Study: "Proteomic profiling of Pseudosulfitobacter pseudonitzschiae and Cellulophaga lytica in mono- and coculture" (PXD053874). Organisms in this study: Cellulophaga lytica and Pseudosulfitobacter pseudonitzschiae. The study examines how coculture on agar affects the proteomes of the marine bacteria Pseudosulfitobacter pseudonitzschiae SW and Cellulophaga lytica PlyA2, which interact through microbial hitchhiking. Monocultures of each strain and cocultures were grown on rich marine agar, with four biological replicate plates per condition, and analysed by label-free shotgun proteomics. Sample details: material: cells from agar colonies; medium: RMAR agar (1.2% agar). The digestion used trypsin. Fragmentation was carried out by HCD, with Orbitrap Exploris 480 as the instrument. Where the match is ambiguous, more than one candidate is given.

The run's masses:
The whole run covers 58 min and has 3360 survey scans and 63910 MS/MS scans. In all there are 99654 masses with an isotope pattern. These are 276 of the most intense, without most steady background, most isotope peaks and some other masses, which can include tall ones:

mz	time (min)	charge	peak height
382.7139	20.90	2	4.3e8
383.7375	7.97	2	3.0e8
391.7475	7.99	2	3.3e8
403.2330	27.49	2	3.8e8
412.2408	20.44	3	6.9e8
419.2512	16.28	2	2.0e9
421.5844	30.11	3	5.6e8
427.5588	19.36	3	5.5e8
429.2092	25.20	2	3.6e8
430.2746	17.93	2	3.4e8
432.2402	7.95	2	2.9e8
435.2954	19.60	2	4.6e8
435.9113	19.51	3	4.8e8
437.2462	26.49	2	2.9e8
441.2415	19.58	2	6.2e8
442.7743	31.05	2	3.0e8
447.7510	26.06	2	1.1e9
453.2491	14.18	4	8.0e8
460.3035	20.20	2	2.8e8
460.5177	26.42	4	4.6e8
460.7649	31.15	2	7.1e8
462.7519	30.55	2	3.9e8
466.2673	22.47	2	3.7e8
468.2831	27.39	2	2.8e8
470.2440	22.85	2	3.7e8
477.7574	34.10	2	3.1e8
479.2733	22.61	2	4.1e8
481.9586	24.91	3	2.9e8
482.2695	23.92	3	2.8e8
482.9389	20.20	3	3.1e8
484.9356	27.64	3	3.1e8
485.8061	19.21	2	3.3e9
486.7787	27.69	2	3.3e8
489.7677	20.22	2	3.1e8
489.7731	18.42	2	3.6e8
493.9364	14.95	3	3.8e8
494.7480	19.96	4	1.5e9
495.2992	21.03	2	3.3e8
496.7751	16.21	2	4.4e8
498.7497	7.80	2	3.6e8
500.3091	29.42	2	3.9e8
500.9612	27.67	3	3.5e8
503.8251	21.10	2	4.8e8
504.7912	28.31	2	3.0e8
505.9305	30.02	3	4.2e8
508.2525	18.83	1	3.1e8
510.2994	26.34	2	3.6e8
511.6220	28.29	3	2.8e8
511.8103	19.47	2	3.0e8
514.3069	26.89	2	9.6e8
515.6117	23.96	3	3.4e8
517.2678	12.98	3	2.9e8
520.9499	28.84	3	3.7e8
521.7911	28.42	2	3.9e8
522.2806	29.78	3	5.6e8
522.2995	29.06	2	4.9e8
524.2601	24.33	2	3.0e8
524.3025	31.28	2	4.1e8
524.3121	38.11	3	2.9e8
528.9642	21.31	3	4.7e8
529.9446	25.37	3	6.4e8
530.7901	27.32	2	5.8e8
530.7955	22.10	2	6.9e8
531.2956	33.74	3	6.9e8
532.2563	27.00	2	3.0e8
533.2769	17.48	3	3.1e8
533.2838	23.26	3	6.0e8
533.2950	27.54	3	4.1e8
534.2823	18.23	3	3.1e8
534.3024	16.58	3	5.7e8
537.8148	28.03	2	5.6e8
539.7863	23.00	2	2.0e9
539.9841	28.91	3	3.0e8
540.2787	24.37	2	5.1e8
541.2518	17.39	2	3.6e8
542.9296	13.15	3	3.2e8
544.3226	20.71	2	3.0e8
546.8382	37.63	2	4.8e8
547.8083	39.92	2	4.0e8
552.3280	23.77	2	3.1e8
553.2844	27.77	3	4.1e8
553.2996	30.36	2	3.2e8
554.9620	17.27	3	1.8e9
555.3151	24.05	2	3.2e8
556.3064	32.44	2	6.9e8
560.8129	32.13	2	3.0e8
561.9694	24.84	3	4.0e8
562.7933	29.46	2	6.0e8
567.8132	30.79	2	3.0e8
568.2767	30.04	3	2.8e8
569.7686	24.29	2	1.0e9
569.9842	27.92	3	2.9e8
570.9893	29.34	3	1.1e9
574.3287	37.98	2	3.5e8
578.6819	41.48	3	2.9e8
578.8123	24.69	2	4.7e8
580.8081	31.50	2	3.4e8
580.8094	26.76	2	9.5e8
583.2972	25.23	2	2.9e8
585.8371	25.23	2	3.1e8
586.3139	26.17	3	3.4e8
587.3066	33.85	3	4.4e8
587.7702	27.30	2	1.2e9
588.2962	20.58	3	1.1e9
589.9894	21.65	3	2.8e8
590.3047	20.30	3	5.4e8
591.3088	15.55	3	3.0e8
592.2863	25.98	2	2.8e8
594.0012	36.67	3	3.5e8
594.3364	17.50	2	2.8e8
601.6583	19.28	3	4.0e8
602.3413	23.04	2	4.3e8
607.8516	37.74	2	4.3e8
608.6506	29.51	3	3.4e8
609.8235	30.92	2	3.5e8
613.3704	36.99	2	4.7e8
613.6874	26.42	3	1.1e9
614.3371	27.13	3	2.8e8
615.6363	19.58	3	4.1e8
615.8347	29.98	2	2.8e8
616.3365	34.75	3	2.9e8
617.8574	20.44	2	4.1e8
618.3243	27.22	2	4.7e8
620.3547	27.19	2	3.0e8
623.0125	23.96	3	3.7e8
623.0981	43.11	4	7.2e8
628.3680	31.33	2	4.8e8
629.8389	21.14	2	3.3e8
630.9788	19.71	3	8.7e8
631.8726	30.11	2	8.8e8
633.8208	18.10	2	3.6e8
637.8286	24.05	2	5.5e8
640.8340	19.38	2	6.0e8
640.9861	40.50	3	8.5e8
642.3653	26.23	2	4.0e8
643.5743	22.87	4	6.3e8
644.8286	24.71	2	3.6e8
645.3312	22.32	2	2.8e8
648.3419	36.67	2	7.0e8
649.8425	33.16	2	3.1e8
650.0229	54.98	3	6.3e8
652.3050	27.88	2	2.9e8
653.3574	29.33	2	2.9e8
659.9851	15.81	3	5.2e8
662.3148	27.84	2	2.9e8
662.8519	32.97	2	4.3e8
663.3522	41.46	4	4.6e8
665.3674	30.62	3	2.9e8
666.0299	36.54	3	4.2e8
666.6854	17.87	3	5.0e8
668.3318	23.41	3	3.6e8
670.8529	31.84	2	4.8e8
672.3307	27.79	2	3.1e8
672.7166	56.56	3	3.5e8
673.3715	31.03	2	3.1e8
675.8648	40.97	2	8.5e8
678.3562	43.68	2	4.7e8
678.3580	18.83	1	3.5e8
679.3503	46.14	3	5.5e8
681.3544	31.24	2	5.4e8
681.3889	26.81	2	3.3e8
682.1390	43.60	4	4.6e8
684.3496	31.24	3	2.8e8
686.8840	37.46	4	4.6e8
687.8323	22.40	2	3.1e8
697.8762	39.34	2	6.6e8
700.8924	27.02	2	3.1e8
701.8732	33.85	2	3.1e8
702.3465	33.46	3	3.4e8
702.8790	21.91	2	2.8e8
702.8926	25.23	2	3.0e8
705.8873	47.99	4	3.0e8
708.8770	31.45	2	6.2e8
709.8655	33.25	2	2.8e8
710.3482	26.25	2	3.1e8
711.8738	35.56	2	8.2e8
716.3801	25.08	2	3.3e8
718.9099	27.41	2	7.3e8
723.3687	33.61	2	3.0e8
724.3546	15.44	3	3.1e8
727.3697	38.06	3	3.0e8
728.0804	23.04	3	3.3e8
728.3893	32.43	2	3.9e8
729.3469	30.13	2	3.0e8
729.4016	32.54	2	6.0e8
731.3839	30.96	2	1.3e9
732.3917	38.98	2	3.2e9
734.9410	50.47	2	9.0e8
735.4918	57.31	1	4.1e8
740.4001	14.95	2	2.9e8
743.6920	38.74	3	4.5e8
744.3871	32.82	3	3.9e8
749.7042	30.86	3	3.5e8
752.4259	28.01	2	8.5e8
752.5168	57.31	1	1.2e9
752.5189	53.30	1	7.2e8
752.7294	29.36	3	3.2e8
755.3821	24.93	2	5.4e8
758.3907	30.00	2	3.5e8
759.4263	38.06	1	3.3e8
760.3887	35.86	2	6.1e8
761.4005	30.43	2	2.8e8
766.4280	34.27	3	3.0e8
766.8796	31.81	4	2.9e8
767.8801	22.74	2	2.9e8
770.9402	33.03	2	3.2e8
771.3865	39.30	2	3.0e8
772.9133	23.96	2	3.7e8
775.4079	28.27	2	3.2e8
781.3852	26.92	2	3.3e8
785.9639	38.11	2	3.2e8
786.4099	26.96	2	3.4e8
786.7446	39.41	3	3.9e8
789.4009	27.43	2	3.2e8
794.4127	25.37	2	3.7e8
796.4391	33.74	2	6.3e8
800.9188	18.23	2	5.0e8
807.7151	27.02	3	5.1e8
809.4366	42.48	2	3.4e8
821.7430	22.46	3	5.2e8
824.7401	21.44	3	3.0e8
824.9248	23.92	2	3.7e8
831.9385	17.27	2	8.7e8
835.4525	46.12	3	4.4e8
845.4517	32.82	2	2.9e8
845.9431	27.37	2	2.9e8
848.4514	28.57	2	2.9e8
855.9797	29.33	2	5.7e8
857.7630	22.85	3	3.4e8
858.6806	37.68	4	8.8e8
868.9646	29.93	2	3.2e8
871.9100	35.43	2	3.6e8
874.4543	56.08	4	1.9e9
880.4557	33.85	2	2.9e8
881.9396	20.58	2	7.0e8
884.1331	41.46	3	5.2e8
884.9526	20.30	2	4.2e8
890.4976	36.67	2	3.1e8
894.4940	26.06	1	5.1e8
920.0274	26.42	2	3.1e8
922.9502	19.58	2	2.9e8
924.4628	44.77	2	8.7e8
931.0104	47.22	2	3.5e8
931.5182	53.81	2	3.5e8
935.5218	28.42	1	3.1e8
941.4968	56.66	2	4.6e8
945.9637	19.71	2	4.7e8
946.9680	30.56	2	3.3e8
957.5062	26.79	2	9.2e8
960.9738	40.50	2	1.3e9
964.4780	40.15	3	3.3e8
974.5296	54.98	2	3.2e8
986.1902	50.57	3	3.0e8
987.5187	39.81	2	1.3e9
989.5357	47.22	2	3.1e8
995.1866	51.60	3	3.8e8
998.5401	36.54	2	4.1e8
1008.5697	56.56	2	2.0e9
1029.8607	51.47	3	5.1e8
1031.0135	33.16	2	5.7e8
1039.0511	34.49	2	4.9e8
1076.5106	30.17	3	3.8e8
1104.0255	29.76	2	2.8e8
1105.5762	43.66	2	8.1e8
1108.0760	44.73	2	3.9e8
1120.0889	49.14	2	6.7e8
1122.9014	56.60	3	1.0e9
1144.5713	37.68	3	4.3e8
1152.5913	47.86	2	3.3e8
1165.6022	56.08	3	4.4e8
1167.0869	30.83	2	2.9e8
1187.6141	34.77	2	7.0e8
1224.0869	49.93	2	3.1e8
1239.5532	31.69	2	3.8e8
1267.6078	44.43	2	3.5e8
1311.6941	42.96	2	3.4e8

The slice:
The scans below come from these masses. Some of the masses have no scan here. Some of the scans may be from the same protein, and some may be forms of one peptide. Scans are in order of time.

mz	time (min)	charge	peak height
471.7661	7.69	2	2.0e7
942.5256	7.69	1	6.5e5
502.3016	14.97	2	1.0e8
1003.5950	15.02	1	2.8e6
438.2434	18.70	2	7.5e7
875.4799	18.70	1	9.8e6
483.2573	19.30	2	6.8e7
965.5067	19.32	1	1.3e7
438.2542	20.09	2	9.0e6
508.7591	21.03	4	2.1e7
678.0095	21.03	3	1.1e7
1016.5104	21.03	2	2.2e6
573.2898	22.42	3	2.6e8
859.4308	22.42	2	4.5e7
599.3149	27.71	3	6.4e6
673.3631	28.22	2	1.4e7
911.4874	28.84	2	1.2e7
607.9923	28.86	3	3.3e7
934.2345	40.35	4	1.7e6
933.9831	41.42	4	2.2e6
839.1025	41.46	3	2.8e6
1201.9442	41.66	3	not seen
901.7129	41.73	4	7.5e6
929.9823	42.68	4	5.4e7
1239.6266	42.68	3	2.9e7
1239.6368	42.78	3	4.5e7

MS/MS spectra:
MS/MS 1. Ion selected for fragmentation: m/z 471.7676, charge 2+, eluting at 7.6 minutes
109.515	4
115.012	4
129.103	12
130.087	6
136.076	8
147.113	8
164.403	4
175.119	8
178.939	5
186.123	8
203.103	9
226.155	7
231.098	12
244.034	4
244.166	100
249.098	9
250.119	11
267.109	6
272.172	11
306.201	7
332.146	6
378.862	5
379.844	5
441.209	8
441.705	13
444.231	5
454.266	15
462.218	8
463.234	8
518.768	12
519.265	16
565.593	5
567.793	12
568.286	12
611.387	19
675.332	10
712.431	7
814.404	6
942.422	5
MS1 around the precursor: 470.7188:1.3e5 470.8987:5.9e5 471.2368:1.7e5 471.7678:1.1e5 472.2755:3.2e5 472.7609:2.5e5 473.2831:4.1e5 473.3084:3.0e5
Top hit: TETPAAKPK, probability 99%
Annotation:
* 129.103 = y1-H2O
* 130.087 = y1-NH3
* 147.113 = y1
* 203.103 = a2
* 226.155 = y2-H2O
* 231.098 = b2
* 244.166 = y2
* 306.201 = y6²⁺
* 332.146 = b3
* 611.387 = y6
* 712.431 = y7

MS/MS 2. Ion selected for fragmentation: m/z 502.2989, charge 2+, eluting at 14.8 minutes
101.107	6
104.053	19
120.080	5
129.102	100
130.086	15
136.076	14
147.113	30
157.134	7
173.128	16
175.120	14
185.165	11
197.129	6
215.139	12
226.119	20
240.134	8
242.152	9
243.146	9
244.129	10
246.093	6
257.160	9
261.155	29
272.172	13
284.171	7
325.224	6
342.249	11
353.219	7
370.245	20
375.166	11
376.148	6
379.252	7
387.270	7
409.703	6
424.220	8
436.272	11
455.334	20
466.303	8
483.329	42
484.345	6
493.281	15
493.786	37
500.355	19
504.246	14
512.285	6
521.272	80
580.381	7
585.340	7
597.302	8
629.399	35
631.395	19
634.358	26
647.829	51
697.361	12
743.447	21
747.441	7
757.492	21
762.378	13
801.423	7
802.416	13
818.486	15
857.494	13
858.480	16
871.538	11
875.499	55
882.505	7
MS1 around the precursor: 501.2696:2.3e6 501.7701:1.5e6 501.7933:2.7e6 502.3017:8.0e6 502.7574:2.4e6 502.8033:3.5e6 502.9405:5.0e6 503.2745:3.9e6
Top hit: KGAILPYNK, probability 90%
Annotation:
* 101.107 = a1
* 129.102 = y1-H2O
* 130.086 = y1-NH3
* 136.076 = Imm-Y
* 147.113 = y1
* 240.134 = b3-NH3
* 242.152 = int. GAI
* 243.146 = y2-H2O
* 244.129 = y2-NH3
* 257.160 = b3
* 261.155 = y2
* 342.249 = a4
* 353.219 = b4-NH3
* 370.245 = b4
* 375.166 = int. PYN
* 424.220 = y3
* 455.334 = a5
* 466.303 = b5-NH3
* 483.329 = b5
* 493.786 = precursor-NH3²⁺
* 504.246 = y4-NH3
* 521.272 = y4
* 580.381 = b6
* 634.358 = y5
* 743.447 = b7
* 747.441 = y6
* 818.486 = y7
* 857.494 = b8
* 858.480 = y8-NH3
* 875.499 = y8

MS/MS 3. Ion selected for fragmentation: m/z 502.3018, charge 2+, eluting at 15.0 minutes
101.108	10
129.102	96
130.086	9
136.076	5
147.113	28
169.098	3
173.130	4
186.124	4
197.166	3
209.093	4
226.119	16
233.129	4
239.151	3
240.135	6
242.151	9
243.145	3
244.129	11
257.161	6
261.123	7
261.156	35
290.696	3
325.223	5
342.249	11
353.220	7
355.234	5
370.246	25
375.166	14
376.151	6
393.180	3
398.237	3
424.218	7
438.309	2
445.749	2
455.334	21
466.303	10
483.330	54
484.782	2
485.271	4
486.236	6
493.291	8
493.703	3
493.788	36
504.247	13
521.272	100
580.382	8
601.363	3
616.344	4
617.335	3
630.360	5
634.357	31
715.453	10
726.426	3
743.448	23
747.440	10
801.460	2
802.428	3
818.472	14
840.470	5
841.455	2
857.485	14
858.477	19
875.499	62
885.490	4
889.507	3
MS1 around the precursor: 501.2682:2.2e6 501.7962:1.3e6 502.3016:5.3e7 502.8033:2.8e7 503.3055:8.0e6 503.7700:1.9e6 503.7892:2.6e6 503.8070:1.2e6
Same precursor as scan 2 and at about the same time. Recurring here: that scan's y1, y2, y3, y4, y5, y6, y7 and y8.
Top hit: KGAILPYNK, probability 99%
Annotation:
* 101.108 = a1
* 129.102 = y1-H2O
* 130.086 = y1-NH3
* 136.076 = Imm-Y
* 147.113 = y1
* 169.098 = b2-NH3
* 186.124 = b2
* 233.129 = int. PY-CO
* 239.151 = b3-H2O
* 240.135 = b3-NH3
* 242.151 = int. GAI
* 243.145 = y2-H2O
* 244.129 = y2-NH3
* 257.161 = b3
* 261.123 = int. PY
* 261.156 = y2
* 290.696 = b6²⁺
* 342.249 = a4
* 353.220 = b4-NH3
* 355.234 = int. GAIL
* 370.246 = b4
* 375.166 = int. PYN
* 424.218 = y3
* 455.334 = a5
* 466.303 = b5-NH3
* 483.330 = b5
* 493.291 = precursor-H2O²⁺
* 493.788 = precursor-NH3²⁺
* 504.247 = y4-NH3
* 521.272 = y4
* 580.382 = b6
* 617.335 = y5-NH3
* 634.357 = y5
* 715.453 = a7
* 726.426 = b7-NH3
* 743.448 = b7
* 747.440 = y6
* 818.472 = y7
* 840.470 = b8-NH3
* 857.485 = b8
* 858.477 = y8-NH3
* 875.499 = y8

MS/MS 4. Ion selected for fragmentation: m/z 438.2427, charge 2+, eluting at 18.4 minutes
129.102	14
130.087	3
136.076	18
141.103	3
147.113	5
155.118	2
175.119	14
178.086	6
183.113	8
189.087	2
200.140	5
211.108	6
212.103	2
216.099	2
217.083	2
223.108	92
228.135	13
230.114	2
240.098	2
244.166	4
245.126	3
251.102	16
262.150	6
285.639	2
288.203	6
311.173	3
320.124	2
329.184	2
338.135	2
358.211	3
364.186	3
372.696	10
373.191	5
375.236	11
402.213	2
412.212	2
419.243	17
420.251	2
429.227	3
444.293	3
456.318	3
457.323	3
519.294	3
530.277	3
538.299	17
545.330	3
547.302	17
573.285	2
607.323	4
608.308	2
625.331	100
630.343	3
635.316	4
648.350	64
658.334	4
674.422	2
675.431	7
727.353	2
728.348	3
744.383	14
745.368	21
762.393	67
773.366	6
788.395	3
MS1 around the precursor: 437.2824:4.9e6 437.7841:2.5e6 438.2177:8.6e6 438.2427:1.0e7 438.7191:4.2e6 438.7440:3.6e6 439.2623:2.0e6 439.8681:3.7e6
Top hit: INTQMLR, probability 99%
Annotation:
* 175.119 = y1
* 200.140 = a2
* 211.108 = b2-NH3
* 212.103 = int. TQ-H2O
* 216.099 = int. NT
* 228.135 = b2
* 230.114 = int. TQ
* 288.203 = y2
* 311.173 = b3-H2O
* 329.184 = b3
* 372.696 = y6-H2O²⁺
* 373.191 = y6-NH3²⁺
* 402.213 = y3-NH3
* 419.243 = y3
* 530.277 = y4-NH3
* 547.302 = y4
* 630.343 = y5-H2O
* 648.350 = y5
* 744.383 = y6-H2O
* 745.368 = y6-NH3
* 762.393 = y6
Probable co-eluting peptide: SYSYLSR [z=2] - b2 251.102, y2 262.150, b3 338.135, y3 375.236, y4 538.299, y5 625.331, y6 788.395

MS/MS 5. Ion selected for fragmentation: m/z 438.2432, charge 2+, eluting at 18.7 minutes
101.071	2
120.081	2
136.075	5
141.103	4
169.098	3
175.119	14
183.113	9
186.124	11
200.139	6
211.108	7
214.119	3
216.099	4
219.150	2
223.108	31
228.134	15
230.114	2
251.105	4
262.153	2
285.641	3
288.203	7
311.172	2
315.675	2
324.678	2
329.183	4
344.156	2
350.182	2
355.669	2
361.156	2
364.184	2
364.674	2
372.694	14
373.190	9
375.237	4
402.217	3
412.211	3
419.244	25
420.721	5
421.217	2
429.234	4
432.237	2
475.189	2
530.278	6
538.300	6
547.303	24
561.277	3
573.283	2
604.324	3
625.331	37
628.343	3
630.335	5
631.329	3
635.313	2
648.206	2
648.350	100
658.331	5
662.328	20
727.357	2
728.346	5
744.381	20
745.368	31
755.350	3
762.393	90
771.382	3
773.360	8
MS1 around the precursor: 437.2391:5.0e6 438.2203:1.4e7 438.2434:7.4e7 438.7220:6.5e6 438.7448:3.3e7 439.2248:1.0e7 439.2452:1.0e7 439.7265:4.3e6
Same precursor as scan 4 and at about the same time. Shared peaks include scan 4's b2, b3, y1, y2, y3, y4, y5 and y6.
Top hit: INTQMLR, probability 99%
Annotation:
* 101.071 = Imm-Q
* 175.119 = y1
* 200.139 = a2
* 211.108 = b2-NH3
* 216.099 = int. NT
* 228.134 = b2
* 230.114 = int. TQ
* 288.203 = y2
* 311.172 = b3-H2O
* 315.675 = y5-H2O²⁺
* 324.678 = y5²⁺
* 329.183 = b3
* 344.156 = int. NTQ
* 361.156 = int. TQM
* 372.694 = y6-H2O²⁺
* 373.190 = y6-NH3²⁺
* 402.217 = y3-NH3
* 419.244 = y3
* 429.234 = precursor-H2O²⁺
* 530.278 = y4-NH3
* 547.303 = y4
* 630.335 = y5-H2O
* 631.329 = y5-NH3
* 648.350 = y5
* 744.381 = y6-H2O
* 745.368 = y6-NH3
* 762.393 = y6

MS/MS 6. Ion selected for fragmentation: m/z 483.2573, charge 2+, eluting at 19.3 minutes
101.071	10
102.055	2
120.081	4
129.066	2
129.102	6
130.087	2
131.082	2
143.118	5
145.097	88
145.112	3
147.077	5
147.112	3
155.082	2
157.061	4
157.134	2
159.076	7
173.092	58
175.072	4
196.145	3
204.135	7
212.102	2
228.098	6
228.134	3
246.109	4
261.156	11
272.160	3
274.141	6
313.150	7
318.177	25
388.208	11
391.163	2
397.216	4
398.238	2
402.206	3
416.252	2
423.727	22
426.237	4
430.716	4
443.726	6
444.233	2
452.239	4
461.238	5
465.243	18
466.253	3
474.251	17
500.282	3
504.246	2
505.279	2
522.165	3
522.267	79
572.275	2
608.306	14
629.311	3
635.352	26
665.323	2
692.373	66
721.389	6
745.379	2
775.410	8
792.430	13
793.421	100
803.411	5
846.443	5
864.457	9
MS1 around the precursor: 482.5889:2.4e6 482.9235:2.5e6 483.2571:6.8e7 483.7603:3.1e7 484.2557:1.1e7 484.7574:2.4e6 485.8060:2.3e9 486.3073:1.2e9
Top hit: TATGLGFGGGK, probability 99%
Annotation:
* 120.081 = Imm-F
* 129.102 = y1-H2O
* 130.087 = y1-NH3
* 131.082 = int. TG-CO
* 145.097 = a2
* 147.112 = y1
* 155.082 = b2-H2O
* 159.076 = int. TG
* 173.092 = b2
* 204.135 = y2
* 228.134 = int. GLG
* 261.156 = y3
* 272.160 = int. TGL
* 274.141 = b3
* 313.150 = b4-H2O
* 318.177 = y4
* 388.208 = y9-H2O²⁺
* 397.216 = y9²⁺
* 423.727 = y10-H2O²⁺
* 426.237 = b5-H2O
* 465.243 = y5
* 474.251 = precursor-H2O²⁺
* 522.267 = y6
* 635.352 = y7
* 692.373 = y8
* 775.410 = y9-H2O
* 793.421 = y9
* 846.443 = y10-H2O
* 864.457 = y10

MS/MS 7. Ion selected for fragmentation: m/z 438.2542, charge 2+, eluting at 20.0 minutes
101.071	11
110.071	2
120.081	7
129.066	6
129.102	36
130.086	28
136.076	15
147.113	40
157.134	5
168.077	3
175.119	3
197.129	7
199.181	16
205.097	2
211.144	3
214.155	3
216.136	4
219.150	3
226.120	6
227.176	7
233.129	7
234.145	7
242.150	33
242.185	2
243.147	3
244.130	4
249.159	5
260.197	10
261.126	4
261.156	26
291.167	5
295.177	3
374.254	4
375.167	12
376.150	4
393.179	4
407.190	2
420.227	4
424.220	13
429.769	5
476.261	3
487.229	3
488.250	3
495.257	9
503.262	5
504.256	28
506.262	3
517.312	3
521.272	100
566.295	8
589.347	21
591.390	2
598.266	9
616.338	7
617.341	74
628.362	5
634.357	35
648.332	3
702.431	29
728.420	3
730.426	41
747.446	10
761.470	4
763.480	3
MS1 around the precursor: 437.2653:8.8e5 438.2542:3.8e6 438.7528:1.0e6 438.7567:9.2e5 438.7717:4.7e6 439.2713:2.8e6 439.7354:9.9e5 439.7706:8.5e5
Compared with scan 2, this peptide measures about 128.09 Da lighter. Recurring here: scan 2's y1, y2, y3, y4, y5 and y6. Moved by the same mass: scan 2's b3 to 129.066 (b2 here), b4 to 242.150 (b3 here).
Top hit: GAILPYNK, probability 99%
Annotation:
* 101.071 = a2
* 129.066 = b2
* 129.102 = y1-H2O
* 130.086 = y1-NH3
* 136.076 = Imm-Y
* 147.113 = y1
* 199.181 = int. IL-CO
* 211.144 = int. LP
* 214.155 = a3
* 227.176 = int. IL
* 233.129 = int. PY-CO
* 242.150 = b3
* 243.147 = y2-H2O
* 244.130 = y2-NH3
* 261.126 = int. PY
* 261.156 = y2
* 375.167 = int. PYN
* 407.190 = y3-NH3
* 424.220 = y3
* 488.250 = int. LPYN
* 503.262 = y4-H2O
* 521.272 = y4
* 634.357 = y5
* 747.446 = y6

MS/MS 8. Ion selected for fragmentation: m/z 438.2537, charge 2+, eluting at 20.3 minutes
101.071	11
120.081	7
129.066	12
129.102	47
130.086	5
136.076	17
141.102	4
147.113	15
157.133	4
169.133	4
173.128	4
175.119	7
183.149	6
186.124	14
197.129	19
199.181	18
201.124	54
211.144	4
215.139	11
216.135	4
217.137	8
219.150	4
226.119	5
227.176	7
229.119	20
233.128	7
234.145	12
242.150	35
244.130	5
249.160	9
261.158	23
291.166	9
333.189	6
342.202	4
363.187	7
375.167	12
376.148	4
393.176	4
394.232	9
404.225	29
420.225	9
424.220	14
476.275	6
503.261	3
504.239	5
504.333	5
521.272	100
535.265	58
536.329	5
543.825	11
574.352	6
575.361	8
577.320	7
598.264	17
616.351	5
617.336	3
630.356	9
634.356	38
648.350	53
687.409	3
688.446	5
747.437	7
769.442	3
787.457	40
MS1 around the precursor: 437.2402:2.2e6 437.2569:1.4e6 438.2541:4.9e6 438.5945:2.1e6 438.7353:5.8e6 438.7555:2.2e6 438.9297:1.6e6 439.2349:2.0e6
The same precursor as scan 7 and at about the same time. Shared peaks include that scan's b2, b3, y1, y2, y3, y4, y5 and y6.
Top hit: GAILPYNK, probability 99%
Annotation:
* 101.071 = a2
* 129.066 = b2
* 129.102 = y1-H2O
* 130.086 = y1-NH3
* 136.076 = Imm-Y
* 147.113 = y1
* 242.150 = b3
* 244.130 = y2-NH3
* 261.158 = y2
* 375.167 = int. PYN
* 424.220 = y3
* 503.261 = y4-H2O
* 521.272 = y4
* 617.336 = y5-NH3
* 634.356 = y5
* 747.437 = y6
Probable co-eluting peptide: DIIMATGR [z=2] - y1 175.119, b2 229.119, y3 333.189, b3 342.202, y4 404.225, y5 535.265, y6 648.350

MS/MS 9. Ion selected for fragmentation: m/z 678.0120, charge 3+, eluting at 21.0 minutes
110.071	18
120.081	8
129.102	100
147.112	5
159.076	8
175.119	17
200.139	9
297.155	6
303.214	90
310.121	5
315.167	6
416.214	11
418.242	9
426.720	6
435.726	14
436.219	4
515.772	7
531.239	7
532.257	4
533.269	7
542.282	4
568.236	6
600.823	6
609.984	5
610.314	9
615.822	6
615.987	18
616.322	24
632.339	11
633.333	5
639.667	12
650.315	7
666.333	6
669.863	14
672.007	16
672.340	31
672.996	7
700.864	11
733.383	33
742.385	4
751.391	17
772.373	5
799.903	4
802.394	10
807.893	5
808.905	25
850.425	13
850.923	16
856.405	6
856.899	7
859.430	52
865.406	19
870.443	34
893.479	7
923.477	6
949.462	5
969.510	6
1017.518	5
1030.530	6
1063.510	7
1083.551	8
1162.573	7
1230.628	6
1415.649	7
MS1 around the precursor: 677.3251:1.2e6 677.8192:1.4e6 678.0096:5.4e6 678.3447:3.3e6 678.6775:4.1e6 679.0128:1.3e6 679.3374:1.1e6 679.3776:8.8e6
Top hit: DAKTDTGLFNVHTVDDKR, probability 99%
Annotation:
* 110.071 = Imm-H
* 120.081 = Imm-F
* 159.076 = a2
* 175.119 = y1
* 200.139 = int. AK
* 297.155 = b3-H2O
* 303.214 = y2
* 315.167 = b3
* 416.214 = b4
* 418.242 = y3
* 426.720 = y7-H2O²⁺
* 435.726 = y7²⁺
* 531.239 = b5
* 532.257 = b10²⁺
* 533.269 = y4
* 542.282 = y9²⁺
* 615.987 = y16³⁺
* 616.322 = y16³⁺ iso1
* 632.339 = y5
* 639.667 = y17³⁺
* 650.315 = b12²⁺
* 672.007 = precursor-H2O³⁺
* 672.340 = precursor-NH3³⁺
* 700.864 = y12²⁺
* 733.383 = y6
* 742.385 = y13-H2O²⁺
* 751.391 = y13²⁺
* 799.903 = y14-H2O²⁺
* 802.394 = b8
* 807.893 = b15²⁺
* 808.905 = y14²⁺
* 850.425 = y15-H2O²⁺
* 850.923 = y15-NH3²⁺
* 856.405 = b16-H2O²⁺
* 856.899 = b16-NH3²⁺
* 859.430 = y15²⁺
* 865.406 = b16²⁺
* 870.443 = y7
* 923.477 = y16²⁺
* 949.462 = b9
* 969.510 = y8
* 1063.510 = b10
* 1083.551 = y9
* 1162.573 = b11
* 1230.628 = y10

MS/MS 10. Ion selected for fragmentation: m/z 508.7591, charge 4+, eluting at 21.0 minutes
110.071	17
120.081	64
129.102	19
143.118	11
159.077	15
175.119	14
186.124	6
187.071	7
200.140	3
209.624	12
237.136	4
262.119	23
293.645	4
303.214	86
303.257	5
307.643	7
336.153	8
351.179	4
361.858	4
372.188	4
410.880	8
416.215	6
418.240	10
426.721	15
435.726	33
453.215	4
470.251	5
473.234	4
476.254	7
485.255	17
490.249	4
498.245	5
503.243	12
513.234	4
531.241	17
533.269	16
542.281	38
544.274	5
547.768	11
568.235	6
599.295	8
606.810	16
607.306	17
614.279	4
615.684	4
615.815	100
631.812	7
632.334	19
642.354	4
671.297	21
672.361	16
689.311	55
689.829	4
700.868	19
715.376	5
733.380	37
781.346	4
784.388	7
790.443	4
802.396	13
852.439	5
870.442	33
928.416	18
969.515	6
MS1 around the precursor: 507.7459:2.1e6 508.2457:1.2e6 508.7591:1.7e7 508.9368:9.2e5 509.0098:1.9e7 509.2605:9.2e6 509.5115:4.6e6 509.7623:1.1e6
Same neutral mass as scan 9, in a different charge state and at about the same time. Recurring here: that scan's y4, y5, y6, y7, y7²⁺, y8, y9²⁺ and y12²⁺.
Top hit: DAKTDTGLFNVHTVDDKR, probability 99%
Annotation:
* 110.071 = Imm-H
* 120.081 = Imm-F
* 159.077 = a2
* 175.119 = y1
* 187.071 = b2
* 200.140 = int. AK
* 209.624 = y3²⁺
* 237.136 = int. VH
* 262.119 = int. FN
* 303.214 = y2
* 307.643 = b6-H2O²⁺
* 336.153 = b7-H2O²⁺
* 351.179 = int. NVH
* 361.858 = y9³⁺
* 410.880 = y10³⁺
* 416.215 = b4
* 418.240 = y3
* 426.721 = y7-H2O²⁺
* 435.726 = y7²⁺
* 476.254 = y8-H2O²⁺
* 485.255 = y8²⁺
* 498.245 = int. FNVH
* 503.243 = a5
* 513.234 = b5-H2O
* 531.241 = b5
* 533.269 = y4
* 542.281 = y9²⁺
* 606.810 = y10-H2O²⁺
* 607.306 = y10-NH3²⁺
* 614.279 = b6-H2O
* 615.815 = y10²⁺
* 632.334 = y5
* 671.297 = b7-H2O
* 672.361 = y11²⁺
* 689.311 = b7
* 700.868 = y12²⁺
* 715.376 = y6-H2O
* 733.380 = y6
* 784.388 = b8-H2O
* 802.396 = b8
* 852.439 = y7-H2O
* 870.442 = y7
* 969.515 = y8

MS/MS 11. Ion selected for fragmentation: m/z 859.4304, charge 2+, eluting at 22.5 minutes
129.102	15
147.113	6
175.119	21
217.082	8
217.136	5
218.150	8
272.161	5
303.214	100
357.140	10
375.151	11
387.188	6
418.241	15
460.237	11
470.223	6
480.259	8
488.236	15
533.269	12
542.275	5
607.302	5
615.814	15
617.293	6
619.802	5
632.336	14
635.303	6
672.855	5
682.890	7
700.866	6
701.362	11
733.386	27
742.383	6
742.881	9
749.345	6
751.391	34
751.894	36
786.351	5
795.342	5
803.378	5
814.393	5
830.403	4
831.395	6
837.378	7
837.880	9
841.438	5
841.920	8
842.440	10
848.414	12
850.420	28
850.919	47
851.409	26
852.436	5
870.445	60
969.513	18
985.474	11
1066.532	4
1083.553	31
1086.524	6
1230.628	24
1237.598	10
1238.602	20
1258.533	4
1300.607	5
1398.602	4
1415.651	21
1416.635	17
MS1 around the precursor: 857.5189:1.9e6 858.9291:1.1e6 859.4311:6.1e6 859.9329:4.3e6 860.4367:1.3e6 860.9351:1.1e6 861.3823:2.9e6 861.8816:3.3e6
Compared with scan 10, the neutral mass is about 314.16 Da lighter. Recurring here: scan 10's y4, y5, y6, y7, y8, y9²⁺, y10²⁺ and y12²⁺. Moved by the same mass: scan 10's b5 to 217.082 (b2 here), b7 to 375.151 (b4 here), b8 to 488.236 (b5 here).
Top hit: TDTGLFNVHTVDDKR, probability 99%
Annotation:
* 175.119 = y1
* 217.082 = b2
* 272.161 = int. TGL
* 303.214 = y2
* 357.140 = b4-H2O
* 375.151 = b4
* 387.188 = int. DTGL
* 418.241 = y3
* 460.237 = a5
* 470.223 = b5-H2O
* 488.236 = b5
* 533.269 = y4
* 542.275 = y9²⁺
* 607.302 = y10-NH3²⁺
* 615.814 = y10²⁺
* 617.293 = b6-H2O
* 632.336 = y5
* 635.303 = b6
* 700.866 = y12²⁺
* 701.362 = y12²⁺ iso1
* 733.386 = y6
* 742.383 = y13-H2O²⁺
* 742.881 = y13-NH3²⁺
* 749.345 = b7
* 751.391 = y13²⁺
* 751.894 = y13²⁺ iso1
* 830.403 = b8-H2O
* 831.395 = b8-NH3
* 848.414 = b8
* 850.420 = precursor-H2O²⁺
* 850.919 = precursor-NH3²⁺
* 852.436 = y7-H2O
* 870.445 = y7
* 969.513 = y8
* 985.474 = b9
* 1066.532 = y9-NH3
* 1083.553 = y9
* 1086.524 = b10
* 1230.628 = y10
* 1300.607 = b12
* 1398.602 = b13-NH3
* 1415.651 = b13

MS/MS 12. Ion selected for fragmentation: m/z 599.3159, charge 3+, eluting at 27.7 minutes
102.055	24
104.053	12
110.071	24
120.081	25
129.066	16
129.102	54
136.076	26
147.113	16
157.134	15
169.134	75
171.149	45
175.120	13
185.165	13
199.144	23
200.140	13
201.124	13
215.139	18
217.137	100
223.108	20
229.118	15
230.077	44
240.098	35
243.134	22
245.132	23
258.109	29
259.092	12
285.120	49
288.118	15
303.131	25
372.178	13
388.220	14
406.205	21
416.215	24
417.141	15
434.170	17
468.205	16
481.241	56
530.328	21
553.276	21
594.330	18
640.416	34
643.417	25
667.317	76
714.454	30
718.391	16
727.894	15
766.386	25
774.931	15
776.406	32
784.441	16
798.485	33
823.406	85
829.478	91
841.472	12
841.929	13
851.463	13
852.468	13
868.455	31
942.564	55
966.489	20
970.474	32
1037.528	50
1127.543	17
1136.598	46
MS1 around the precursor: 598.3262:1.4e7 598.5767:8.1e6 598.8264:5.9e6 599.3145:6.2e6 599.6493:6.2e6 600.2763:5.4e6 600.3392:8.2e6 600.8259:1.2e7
Top hit: IMSTNIVADEKLPVHE, probability 99%
Annotation:
* 102.055 = Imm-E
* 104.053 = Imm-M
* 110.071 = Imm-H
* 217.137 = a2
* 245.132 = b2
* 285.120 = y2
* 303.131 = int. STN
* 416.215 = int. STNI
* 434.170 = int. MSTN
* 481.241 = y4
* 594.330 = y5
* 776.406 = y14²⁺
* 841.929 = y15²⁺
* 851.463 = y7
* 852.468 = y7 iso1
* 966.489 = y8
* 1037.528 = y9
* 1136.598 = y10

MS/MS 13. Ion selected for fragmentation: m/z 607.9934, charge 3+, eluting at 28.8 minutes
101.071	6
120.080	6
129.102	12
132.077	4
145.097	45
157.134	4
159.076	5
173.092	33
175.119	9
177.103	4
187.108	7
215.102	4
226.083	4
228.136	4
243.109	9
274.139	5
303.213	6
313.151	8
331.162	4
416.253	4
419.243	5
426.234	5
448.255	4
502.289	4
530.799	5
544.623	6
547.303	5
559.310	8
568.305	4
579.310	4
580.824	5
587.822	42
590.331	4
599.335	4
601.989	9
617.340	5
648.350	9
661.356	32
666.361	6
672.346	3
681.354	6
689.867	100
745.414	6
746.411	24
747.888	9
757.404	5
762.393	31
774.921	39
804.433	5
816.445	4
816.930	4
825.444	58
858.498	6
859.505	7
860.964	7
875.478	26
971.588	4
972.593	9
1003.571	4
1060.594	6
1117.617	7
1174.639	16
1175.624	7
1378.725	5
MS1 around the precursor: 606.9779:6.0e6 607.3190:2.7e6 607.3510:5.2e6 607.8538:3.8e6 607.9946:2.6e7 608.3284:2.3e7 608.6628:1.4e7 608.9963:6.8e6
Relative to scan 6, the neutral mass is about 856.46 Da heavier. Shared peaks include scan 6's b2 and b3. Shifted by that mass, divided by the ion's charge: scan 6's y1 to 1003.571 (y8 here), y3 to 1117.617 (y10 here), y6 to 1378.725 (y13 here), y9²⁺ to 825.444 (y16²⁺ here).
Top hit: TATGLGFGGGKINTQMLR, probability 99%
Annotation:
* 101.071 = Imm-Q
* 120.080 = Imm-F
* 145.097 = a2
* 159.076 = int. TG
* 173.092 = b2
* 175.119 = y1
* 228.136 = int. IN
* 274.139 = b3
* 313.151 = b4-H2O
* 331.162 = b4
* 419.243 = y3
* 426.234 = b5-H2O
* 502.289 = y8²⁺
* 530.799 = b12²⁺
* 547.303 = y4
* 559.310 = y10²⁺
* 587.822 = b13²⁺
* 601.989 = precursor-H2O³⁺
* 648.350 = y5
* 661.356 = y12²⁺
* 681.354 = y13-NH3²⁺
* 689.867 = y13²⁺
* 746.411 = y14²⁺
* 774.921 = y15²⁺
* 816.445 = y16-H2O²⁺
* 816.930 = y16-NH3²⁺
* 825.444 = y16²⁺
* 860.964 = y17²⁺
* 875.478 = y7
* 1003.571 = y8
* 1117.617 = y10
* 1378.725 = y13

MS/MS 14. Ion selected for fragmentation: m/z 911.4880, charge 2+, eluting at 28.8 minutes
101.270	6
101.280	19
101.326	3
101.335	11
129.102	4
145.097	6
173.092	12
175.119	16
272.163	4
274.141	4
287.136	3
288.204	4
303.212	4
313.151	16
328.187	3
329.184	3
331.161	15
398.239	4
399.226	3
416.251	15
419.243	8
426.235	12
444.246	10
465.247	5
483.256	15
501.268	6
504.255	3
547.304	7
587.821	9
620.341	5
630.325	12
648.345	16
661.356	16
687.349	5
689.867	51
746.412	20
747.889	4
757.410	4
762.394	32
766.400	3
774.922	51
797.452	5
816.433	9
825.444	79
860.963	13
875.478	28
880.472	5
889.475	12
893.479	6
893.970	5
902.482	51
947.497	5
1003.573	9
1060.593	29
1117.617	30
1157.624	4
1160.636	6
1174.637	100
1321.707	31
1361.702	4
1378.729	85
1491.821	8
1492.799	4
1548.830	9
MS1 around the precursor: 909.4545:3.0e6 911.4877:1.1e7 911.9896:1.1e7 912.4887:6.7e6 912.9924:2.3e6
Same neutral mass as scan 13, at another charge and at about the same time. Recurring here: that scan's y10, y12²⁺, y13, y13²⁺, y14²⁺, y15²⁺, y16²⁺ and y17²⁺.
Top hit: TATGLGFGGGKINTQMLR, probability 99%
Annotation:
* 145.097 = a2
* 173.092 = b2
* 175.119 = y1
* 272.163 = int. TGL
* 274.141 = b3
* 288.204 = y2
* 313.151 = b4-H2O
* 329.184 = int. INT
* 331.161 = b4
* 416.251 = a5
* 419.243 = y3
* 426.235 = b5-H2O
* 444.246 = b5
* 465.247 = b11-H2O²⁺
* 483.256 = b6-H2O
* 501.268 = b6
* 547.304 = y4
* 587.821 = b13²⁺
* 630.325 = b7-H2O
* 661.356 = y12²⁺
* 687.349 = b8-H2O
* 689.867 = y13²⁺
* 746.412 = y14²⁺
* 762.394 = y6
* 766.400 = y15-NH3²⁺
* 774.922 = y15²⁺
* 816.433 = y16-H2O²⁺
* 825.444 = y16²⁺
* 860.963 = y17²⁺
* 875.478 = y7
* 902.482 = precursor-H2O²⁺
* 947.497 = b11
* 1003.573 = y8
* 1117.617 = y10
* 1321.707 = y12
* 1361.702 = y13-NH3
* 1378.729 = y13
* 1491.821 = y14
* 1548.830 = y15

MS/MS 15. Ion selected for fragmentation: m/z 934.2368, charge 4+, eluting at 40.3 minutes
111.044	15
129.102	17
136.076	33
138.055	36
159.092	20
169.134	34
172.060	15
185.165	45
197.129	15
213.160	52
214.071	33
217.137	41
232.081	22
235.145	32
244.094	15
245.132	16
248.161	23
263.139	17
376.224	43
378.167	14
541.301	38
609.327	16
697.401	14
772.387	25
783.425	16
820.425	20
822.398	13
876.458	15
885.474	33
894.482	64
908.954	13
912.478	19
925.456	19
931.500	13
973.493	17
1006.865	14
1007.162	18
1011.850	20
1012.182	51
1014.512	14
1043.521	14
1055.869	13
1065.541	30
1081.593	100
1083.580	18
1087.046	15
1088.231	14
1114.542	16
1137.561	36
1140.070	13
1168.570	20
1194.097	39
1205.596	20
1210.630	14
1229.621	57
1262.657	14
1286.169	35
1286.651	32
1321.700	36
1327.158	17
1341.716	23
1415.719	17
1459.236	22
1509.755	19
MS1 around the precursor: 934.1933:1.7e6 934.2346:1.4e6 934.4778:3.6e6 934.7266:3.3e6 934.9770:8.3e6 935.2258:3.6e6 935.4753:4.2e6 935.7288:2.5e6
Top hit: IMSTNIVADEKLPVHEAVM[Oxidation]NSNLEPVLYSFDIK as its M+1 isotope, probability 45% or IMSTNIVADEKLPVH[Oxidation]EAVMNSNLEPVLYSFDIK as its M+1 isotope, probability 5%
The fragments leave the site open.
Annotation, taking the likeliest candidate:
* 129.102 = y1-H2O
* 136.076 = Imm-Y
* 217.137 = a2
* 245.132 = b2
* 376.224 = int. VLY
* 541.301 = y9²⁺
* 609.327 = y5
* 772.387 = y6
* 885.474 = y7
* 1081.593 = y9
* 1140.070 = b21-NH3²⁺
* 1205.596 = b22²⁺
* 1210.630 = y10
* 1415.719 = b26-H2O²⁺

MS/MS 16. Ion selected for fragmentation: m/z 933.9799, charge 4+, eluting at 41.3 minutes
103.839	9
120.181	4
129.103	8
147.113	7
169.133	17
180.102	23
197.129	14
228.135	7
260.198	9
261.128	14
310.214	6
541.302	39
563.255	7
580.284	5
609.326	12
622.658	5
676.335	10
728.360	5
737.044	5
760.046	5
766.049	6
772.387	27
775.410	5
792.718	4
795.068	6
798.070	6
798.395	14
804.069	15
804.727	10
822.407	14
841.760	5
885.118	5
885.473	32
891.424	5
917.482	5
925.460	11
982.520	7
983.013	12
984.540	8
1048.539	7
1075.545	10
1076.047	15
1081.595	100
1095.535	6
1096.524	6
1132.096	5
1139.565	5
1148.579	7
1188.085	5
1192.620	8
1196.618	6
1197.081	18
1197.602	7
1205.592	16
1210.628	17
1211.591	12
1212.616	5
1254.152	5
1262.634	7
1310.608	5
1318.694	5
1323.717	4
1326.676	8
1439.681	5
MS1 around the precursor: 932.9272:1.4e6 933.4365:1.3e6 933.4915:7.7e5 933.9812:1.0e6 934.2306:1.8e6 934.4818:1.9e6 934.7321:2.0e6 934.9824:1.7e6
Top hit: IM[Oxidation]STNIVADEKLPVHEAVMNSNLEPVLYSFDIK, probability 99%
Annotation:
* 129.103 = y1-H2O
* 147.113 = y1
* 197.129 = b2-CH4SO
* 228.135 = int. NI
* 260.198 = y2
* 261.128 = b2
* 310.214 = int. LPV
* 541.302 = y9²⁺
* 563.255 = b5
* 609.326 = y5
* 676.335 = b6
* 737.044 = b20³⁺
* 766.049 = b21³⁺
* 772.387 = y6
* 775.410 = b7
* 804.069 = b22³⁺
* 841.760 = b23³⁺
* 885.473 = y7
* 982.520 = b18²⁺
* 984.540 = y8
* 1081.595 = y9
* 1139.565 = b21-H2O²⁺
* 1148.579 = b21²⁺
* 1192.620 = y10-H2O
* 1197.081 = b22-NH3²⁺
* 1205.592 = b22²⁺
* 1210.628 = y10
* 1323.717 = y11
* 1326.676 = b24²⁺

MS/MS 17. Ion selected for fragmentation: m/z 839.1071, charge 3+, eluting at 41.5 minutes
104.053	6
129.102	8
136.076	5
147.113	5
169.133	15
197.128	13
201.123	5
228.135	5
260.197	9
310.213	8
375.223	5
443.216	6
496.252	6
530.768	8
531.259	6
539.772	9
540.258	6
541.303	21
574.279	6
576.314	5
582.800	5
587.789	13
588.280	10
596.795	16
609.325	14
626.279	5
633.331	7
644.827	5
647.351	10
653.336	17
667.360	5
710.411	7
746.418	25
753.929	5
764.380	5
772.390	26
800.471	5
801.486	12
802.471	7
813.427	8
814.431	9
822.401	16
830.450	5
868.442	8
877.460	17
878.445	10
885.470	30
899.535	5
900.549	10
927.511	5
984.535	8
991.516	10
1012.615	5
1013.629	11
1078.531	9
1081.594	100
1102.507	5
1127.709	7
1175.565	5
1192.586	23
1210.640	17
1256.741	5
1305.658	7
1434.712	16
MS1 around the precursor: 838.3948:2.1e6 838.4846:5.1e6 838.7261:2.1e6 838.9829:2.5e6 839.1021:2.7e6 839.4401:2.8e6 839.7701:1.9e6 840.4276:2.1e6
Compared with scan 16, this peptide measures about 1217.59 Da lighter. The peaks in common include scan 16's y2, y5, y6, y7, y8, y9, y9²⁺ and y10. Moved by the same mass, divided by the ion's charge: that scan's b21²⁺ to 539.772 (b10²⁺ here), b22²⁺ to 596.795 (b11²⁺ here).
Top hit: LPVHEAVMNSNLEPVLYSFDIK, probability 99%
Annotation:
* 104.053 = Imm-M
* 129.102 = y1-H2O
* 136.076 = Imm-Y
* 147.113 = y1
* 169.133 = int. PV-CO
* 197.128 = int. PV
* 228.135 = int. NL
* 260.197 = y2
* 310.213 = b3
* 375.223 = y3
* 496.252 = b9²⁺
* 530.768 = b10-H2O²⁺
* 531.259 = b10-NH3²⁺
* 539.772 = b10²⁺
* 541.303 = y9²⁺
* 576.314 = b5
* 587.789 = b11-H2O²⁺
* 588.280 = b11-NH3²⁺
* 596.795 = b11²⁺
* 609.325 = y5
* 644.827 = b12-NH3²⁺
* 647.351 = b6
* 653.336 = b12²⁺
* 746.418 = b7
* 772.390 = y6
* 868.442 = y7-NH3
* 877.460 = b8
* 885.470 = y7
* 984.535 = y8
* 991.516 = b9
* 1078.531 = b10
* 1081.594 = y9
* 1175.565 = b11-NH3
* 1192.586 = b11
* 1210.640 = y10
* 1305.658 = b12
* 1434.712 = b13

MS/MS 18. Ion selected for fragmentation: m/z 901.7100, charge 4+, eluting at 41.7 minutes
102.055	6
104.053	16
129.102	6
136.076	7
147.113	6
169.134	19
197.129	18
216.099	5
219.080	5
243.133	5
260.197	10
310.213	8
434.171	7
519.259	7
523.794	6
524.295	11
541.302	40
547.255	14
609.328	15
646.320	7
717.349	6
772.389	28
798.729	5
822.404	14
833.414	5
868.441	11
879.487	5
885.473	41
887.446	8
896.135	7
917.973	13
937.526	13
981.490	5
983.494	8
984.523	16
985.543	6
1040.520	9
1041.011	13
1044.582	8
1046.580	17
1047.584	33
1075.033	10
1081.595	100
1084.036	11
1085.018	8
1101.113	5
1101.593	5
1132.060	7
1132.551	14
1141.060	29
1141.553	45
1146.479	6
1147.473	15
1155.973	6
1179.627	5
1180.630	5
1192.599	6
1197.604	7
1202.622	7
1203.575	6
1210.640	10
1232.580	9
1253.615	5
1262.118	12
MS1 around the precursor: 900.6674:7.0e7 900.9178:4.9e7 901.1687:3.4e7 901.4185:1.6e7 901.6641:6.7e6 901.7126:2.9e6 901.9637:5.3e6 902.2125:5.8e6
Relative to scan 17, this peptide measures about 1088.51 Da heavier. Recurring here: that scan's y1, y2, y5, y6, y7, y9, y9²⁺ and y10. Moved by the same mass, divided by the ion's charge: that scan's b9²⁺ to 1040.520 (b19²⁺ here), b10²⁺ to 1084.036 (b20²⁺ here), b11²⁺ to 1141.060 (b21²⁺ here), b12²⁺ to 1197.604 (b22²⁺ here).
Top hit: MSTNIVADEKLPVHEAVMNSNLEPVLYSFDIK, probability 99%
Annotation:
* 102.055 = Imm-E
* 104.053 = Imm-M
* 129.102 = y1-H2O
* 136.076 = Imm-Y
* 147.113 = y1
* 169.134 = int. PV-CO
* 197.129 = int. PV
* 216.099 = int. TN
* 219.080 = b2
* 243.133 = int. LE
* 260.197 = y2
* 310.213 = int. LPV
* 434.171 = b4
* 519.259 = a5
* 541.302 = y9²⁺
* 547.255 = b5
* 609.328 = y5
* 646.320 = b6
* 772.389 = y6
* 798.729 = b22³⁺
* 868.441 = b16²⁺
* 885.473 = y7
* 917.973 = b17²⁺
* 983.494 = b18²⁺
* 1040.520 = b19²⁺
* 1075.033 = b20-H2O²⁺
* 1081.595 = y9
* 1084.036 = b20²⁺
* 1132.551 = b21-NH3²⁺
* 1141.060 = b21²⁺
* 1141.553 = b21²⁺ iso1
* 1192.599 = y21-H2O²⁺
* 1197.604 = b22²⁺
* 1202.622 = b11
* 1210.640 = y10
* 1253.615 = b23-NH3²⁺
* 1262.118 = b23²⁺

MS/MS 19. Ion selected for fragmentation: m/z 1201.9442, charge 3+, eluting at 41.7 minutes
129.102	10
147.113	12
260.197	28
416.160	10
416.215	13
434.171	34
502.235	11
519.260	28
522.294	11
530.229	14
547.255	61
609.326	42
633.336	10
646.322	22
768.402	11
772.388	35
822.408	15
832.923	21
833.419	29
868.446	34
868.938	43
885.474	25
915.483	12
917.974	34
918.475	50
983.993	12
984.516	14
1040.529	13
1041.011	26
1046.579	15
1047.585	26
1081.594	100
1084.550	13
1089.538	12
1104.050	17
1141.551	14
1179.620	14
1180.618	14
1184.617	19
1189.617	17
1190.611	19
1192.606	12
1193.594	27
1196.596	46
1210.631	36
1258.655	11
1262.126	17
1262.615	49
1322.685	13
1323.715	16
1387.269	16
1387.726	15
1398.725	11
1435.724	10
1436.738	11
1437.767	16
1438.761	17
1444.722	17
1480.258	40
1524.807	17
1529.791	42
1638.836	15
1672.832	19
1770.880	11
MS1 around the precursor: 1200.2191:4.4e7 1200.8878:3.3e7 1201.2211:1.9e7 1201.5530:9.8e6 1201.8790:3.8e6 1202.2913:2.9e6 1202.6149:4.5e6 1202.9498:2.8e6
Same neutral mass as scan 18, at another charge and at about the same time. The peaks in common include scan 18's b23²⁺, y1, y2, y5, y6, y7, y9 and y10.
Top hit: MSTNIVADEKLPVHEAVMNSNLEPVLYSFDIK, probability 99%
Annotation:
* 129.102 = y1-H2O
* 147.113 = y1
* 260.197 = y2
* 416.160 = b4-H2O
* 416.215 = int. STNI
* 434.171 = b4
* 519.260 = a5
* 522.294 = y4
* 530.229 = b5-NH3
* 547.255 = b5
* 609.326 = y5
* 633.336 = int. PVHEAV
* 646.322 = b6
* 768.402 = b14²⁺
* 772.388 = y6
* 832.923 = b15²⁺
* 833.419 = b15²⁺ iso1
* 868.446 = b16²⁺
* 885.474 = y7
* 917.974 = b17²⁺
* 918.475 = b17²⁺ iso1
* 1040.529 = b19²⁺
* 1081.594 = y9
* 1089.538 = b10
* 1184.617 = b11-H2O
* 1210.631 = y10
* 1262.126 = b23²⁺
* 1323.715 = y11
* 1398.725 = b13
* 1435.724 = y25-NH3²⁺
* 1437.767 = y12
* 1438.761 = y12 iso1
* 1524.807 = y13
* 1638.836 = y14
* 1672.832 = b30²⁺

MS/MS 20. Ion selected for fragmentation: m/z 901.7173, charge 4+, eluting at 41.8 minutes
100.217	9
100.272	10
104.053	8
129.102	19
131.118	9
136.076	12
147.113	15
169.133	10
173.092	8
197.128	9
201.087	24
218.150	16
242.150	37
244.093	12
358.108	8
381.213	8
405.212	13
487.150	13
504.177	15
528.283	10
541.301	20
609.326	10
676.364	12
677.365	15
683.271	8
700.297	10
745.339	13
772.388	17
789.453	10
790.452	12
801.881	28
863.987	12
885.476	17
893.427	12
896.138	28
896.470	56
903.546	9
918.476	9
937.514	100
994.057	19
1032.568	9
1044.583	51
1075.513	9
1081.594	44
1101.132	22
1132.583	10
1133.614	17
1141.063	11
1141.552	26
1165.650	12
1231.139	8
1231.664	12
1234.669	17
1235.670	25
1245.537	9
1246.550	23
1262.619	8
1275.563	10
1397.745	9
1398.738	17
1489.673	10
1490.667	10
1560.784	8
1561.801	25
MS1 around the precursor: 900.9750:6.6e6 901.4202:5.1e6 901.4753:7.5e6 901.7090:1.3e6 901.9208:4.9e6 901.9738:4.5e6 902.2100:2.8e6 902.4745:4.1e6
The same precursor as scan 18 and at about the same time. Shared peaks include that scan's b21²⁺, y1, y5, y6, y7, y9 and y9²⁺.
Top hit: MSTNIVADEKLPVHEAVMNSNLEPVLYSFDIK, probability 60%
Annotation:
* 104.053 = Imm-M
* 129.102 = y1-H2O
* 136.076 = Imm-Y
* 147.113 = y1
* 541.301 = y9²⁺
* 609.326 = y5
* 772.388 = y6
* 885.476 = y7
* 1075.513 = b20-NH3²⁺
* 1081.594 = y9
* 1141.063 = b21²⁺
* 1398.738 = b13

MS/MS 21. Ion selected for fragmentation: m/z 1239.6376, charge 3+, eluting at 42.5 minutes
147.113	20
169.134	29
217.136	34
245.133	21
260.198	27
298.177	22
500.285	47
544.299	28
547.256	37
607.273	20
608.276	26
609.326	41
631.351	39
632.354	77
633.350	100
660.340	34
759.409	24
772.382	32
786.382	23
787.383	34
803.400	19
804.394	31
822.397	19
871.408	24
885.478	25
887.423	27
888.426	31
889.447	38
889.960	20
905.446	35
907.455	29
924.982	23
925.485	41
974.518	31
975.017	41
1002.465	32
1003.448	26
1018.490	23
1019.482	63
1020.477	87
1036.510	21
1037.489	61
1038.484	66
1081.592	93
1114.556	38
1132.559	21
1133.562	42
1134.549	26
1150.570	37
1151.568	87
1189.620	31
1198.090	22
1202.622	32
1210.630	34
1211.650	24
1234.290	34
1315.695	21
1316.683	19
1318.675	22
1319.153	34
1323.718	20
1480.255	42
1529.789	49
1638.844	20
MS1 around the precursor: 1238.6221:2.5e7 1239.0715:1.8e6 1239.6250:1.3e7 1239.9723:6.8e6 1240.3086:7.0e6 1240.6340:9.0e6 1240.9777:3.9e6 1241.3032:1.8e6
Against scan 16, the neutral mass is about 16.00 Da lighter. The peaks in common include scan 16's y1, y2, y5, y6, y7, y9, y10 and y11. Moved by the same mass, divided by the ion's charge: scan 16's b2 to 245.133, b5 to 547.256, b6 to 660.340, b7 to 759.409, b18²⁺ to 974.518.
Top hit: IMSTNIVADEKLPVHEAVMNSNLEPVLYSFDIK, probability 99%
Annotation:
* 147.113 = y1
* 217.136 = a2
* 245.133 = b2
* 260.198 = y2
* 547.256 = b5
* 609.326 = y5
* 660.340 = b6
* 759.409 = b7
* 772.382 = y6
* 885.478 = y7
* 924.982 = b17²⁺
* 925.485 = b17²⁺ iso1
* 974.518 = b18²⁺
* 975.017 = b18²⁺ iso1
* 1081.592 = y9
* 1202.622 = b11
* 1210.630 = y10
* 1315.695 = b12
* 1323.718 = y11
* 1638.844 = y14

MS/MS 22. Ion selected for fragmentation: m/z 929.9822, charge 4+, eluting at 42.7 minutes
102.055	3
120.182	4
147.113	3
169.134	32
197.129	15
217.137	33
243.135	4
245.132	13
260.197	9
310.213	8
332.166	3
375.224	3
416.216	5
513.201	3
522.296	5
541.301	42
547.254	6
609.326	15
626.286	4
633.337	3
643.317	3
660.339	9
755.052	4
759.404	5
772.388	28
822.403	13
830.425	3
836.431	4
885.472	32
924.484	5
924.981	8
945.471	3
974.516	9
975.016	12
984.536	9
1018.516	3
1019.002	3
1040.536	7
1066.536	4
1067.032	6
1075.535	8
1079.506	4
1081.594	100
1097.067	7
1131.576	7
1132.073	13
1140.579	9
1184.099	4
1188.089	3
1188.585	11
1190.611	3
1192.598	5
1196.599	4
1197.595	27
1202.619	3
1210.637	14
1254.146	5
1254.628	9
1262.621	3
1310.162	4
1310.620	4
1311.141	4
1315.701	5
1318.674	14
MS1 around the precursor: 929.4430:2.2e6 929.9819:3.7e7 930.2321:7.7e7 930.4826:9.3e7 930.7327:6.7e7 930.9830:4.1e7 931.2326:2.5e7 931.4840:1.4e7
Same neutral mass as scan 21, in a different charge state and at about the same time. Shared peaks include scan 21's b18²⁺, y1, y2, y5, y6, y7, y9 and y10.
Top hit: IMSTNIVADEKLPVHEAVMNSNLEPVLYSFDIK, probability 99%
Annotation:
* 102.055 = Imm-E
* 147.113 = y1
* 169.134 = int. PV-CO
* 197.129 = int. PV
* 217.137 = a2
* 243.135 = int. LE
* 245.132 = b2
* 260.197 = y2
* 310.213 = int. LPV
* 332.166 = b3
* 375.224 = y3
* 416.216 = int. STNI
* 513.201 = int. YSFD
* 522.296 = y4
* 541.301 = y9²⁺
* 547.254 = b5
* 609.326 = y5
* 633.337 = int. PVHEAV
* 643.317 = b6-NH3
* 660.339 = b6
* 759.404 = b7
* 772.388 = y6
* 836.431 = b23³⁺
* 885.472 = y7
* 924.981 = b17²⁺
* 945.471 = b9
* 974.516 = b18²⁺
* 975.016 = b18²⁺ iso1
* 984.536 = y8
* 1081.594 = y9
* 1097.067 = b20²⁺
* 1131.576 = b21-H2O²⁺
* 1132.073 = b21-H2O²⁺ iso1
* 1140.579 = b21²⁺
* 1188.585 = b22-H2O²⁺
* 1192.598 = y21-H2O²⁺
* 1197.595 = b22²⁺
* 1202.619 = b11
* 1210.637 = y10
* 1254.146 = b23²⁺
* 1315.701 = b12

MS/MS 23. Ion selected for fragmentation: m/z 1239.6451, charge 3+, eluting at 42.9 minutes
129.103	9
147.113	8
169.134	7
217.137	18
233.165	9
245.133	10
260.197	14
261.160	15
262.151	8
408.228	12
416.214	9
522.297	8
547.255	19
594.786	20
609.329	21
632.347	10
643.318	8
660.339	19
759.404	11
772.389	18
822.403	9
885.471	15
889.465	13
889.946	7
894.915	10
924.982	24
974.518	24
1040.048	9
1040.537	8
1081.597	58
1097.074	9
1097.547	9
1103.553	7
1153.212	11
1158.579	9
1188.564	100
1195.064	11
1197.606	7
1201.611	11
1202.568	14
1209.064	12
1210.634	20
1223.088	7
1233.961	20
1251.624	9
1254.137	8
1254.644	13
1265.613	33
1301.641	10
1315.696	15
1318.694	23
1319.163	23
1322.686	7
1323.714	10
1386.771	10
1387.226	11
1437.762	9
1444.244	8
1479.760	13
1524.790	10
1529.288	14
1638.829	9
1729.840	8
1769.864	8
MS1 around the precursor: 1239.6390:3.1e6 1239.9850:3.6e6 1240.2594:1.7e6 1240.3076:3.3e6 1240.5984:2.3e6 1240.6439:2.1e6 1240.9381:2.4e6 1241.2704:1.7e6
Same neutral mass as scan 22, in a different charge state and at about the same time. The peaks in common include scan 22's y1, y2, y4, y5, y6, y7, y9 and y10.
Top hit: IMSTNIVADEKLPVHEAVMNSNLEPVLYSFDIK, probability 90%
Annotation:
* 129.103 = y1-H2O
* 147.113 = y1
* 217.137 = a2
* 245.133 = b2
* 260.197 = y2
* 416.214 = int. STNI
* 522.297 = y4
* 547.255 = b5
* 609.329 = y5
* 632.347 = a6
* 643.318 = b6-NH3
* 660.339 = b6
* 759.404 = b7
* 772.389 = y6
* 885.471 = y7
* 889.465 = b16²⁺
* 924.982 = b17²⁺
* 974.518 = b18²⁺
* 1040.048 = b19²⁺
* 1081.597 = y9
* 1097.074 = b20²⁺
* 1103.553 = y19²⁺
* 1197.606 = b22²⁺
* 1201.611 = y21²⁺
* 1210.634 = y10
* 1233.961 = precursor-NH3³⁺
* 1254.137 = b23²⁺
* 1254.644 = b23²⁺ iso1
* 1315.696 = b12
* 1323.714 = y11
* 1437.762 = y12
* 1444.244 = y25²⁺
* 1479.760 = y26²⁺
* 1524.790 = y13
* 1529.288 = y27²⁺
* 1638.829 = y14
* 1769.864 = y15

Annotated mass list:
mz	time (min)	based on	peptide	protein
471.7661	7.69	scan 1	TETPAAKPK	Zinc-dependent metalloprotease (F0RBB3)
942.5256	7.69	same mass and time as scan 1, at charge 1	TETPAAKPK	Zinc-dependent metalloprotease (F0RBB3)
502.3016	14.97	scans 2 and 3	KGAILPYNK	Zinc-dependent metalloprotease (F0RBB3)
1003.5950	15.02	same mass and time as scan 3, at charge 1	KGAILPYNK	Zinc-dependent metalloprotease (F0RBB3)
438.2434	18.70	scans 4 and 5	INTQMLR	Zinc-dependent metalloprotease (F0RBB3)
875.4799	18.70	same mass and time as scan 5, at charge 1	INTQMLR	Zinc-dependent metalloprotease (F0RBB3)
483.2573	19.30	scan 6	TATGLGFGGGK	Zinc-dependent metalloprotease (F0RBB3)
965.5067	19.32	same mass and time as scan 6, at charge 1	TATGLGFGGGK	Zinc-dependent metalloprotease (F0RBB3)
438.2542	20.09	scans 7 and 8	GAILPYNK	Zinc-dependent metalloprotease (F0RBB3)
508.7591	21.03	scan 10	DAKTDTGLFNVHTVDDKR	Zinc-dependent metalloprotease (F0RBB3)
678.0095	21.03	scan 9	DAKTDTGLFNVHTVDDKR	Zinc-dependent metalloprotease (F0RBB3)
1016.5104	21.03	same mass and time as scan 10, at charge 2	DAKTDTGLFNVHTVDDKR	Zinc-dependent metalloprotease (F0RBB3)
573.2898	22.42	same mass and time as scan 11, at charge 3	TDTGLFNVHTVDDKR	Zinc-dependent metalloprotease (F0RBB3)
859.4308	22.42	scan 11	TDTGLFNVHTVDDKR	Zinc-dependent metalloprotease (F0RBB3)
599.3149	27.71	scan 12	IMSTNIVADEKLPVHE	Zinc-dependent metalloprotease (F0RBB3)
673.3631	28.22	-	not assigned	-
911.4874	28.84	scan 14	TATGLGFGGGKINTQMLR	Zinc-dependent metalloprotease (F0RBB3)
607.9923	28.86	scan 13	TATGLGFGGGKINTQMLR	Zinc-dependent metalloprotease (F0RBB3)
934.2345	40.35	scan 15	IMSTNIVADEKLPVHEAVM[Oxidation]NSNLEPVLYSFDIK as its M+1 isotope (only a guess)	Zinc-dependent metalloprotease (F0RBB3), if the peptide is right
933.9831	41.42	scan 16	IM[Oxidation]STNIVADEKLPVHEAVMNSNLEPVLYSFDIK	Zinc-dependent metalloprotease (F0RBB3)
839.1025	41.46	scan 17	LPVHEAVMNSNLEPVLYSFDIK	Zinc-dependent metalloprotease (F0RBB3)
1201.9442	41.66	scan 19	MSTNIVADEKLPVHEAVMNSNLEPVLYSFDIK	Zinc-dependent metalloprotease (F0RBB3)
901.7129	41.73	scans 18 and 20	MSTNIVADEKLPVHEAVMNSNLEPVLYSFDIK	Zinc-dependent metalloprotease (F0RBB3)
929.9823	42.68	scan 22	IMSTNIVADEKLPVHEAVMNSNLEPVLYSFDIK	Zinc-dependent metalloprotease (F0RBB3)
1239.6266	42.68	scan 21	IMSTNIVADEKLPVHEAVMNSNLEPVLYSFDIK	Zinc-dependent metalloprotease (F0RBB3)
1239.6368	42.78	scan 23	IMSTNIVADEKLPVHEAVMNSNLEPVLYSFDIK	Zinc-dependent metalloprotease (F0RBB3)

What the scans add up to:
- Scans 1, 2, 3, 4, 5, 6, 7, 8, 9, 10, 11, 12, 13, 14, 16, 17, 18, 19, 21, 22 and 23: 12 peptides of Zinc-dependent metalloprotease (Celly_0681, F0RBB3). These scans cover residues 39-56, 61-78, 100-117 and 129-161 of its 826 residues. Scans 15 and 20 may belong here too.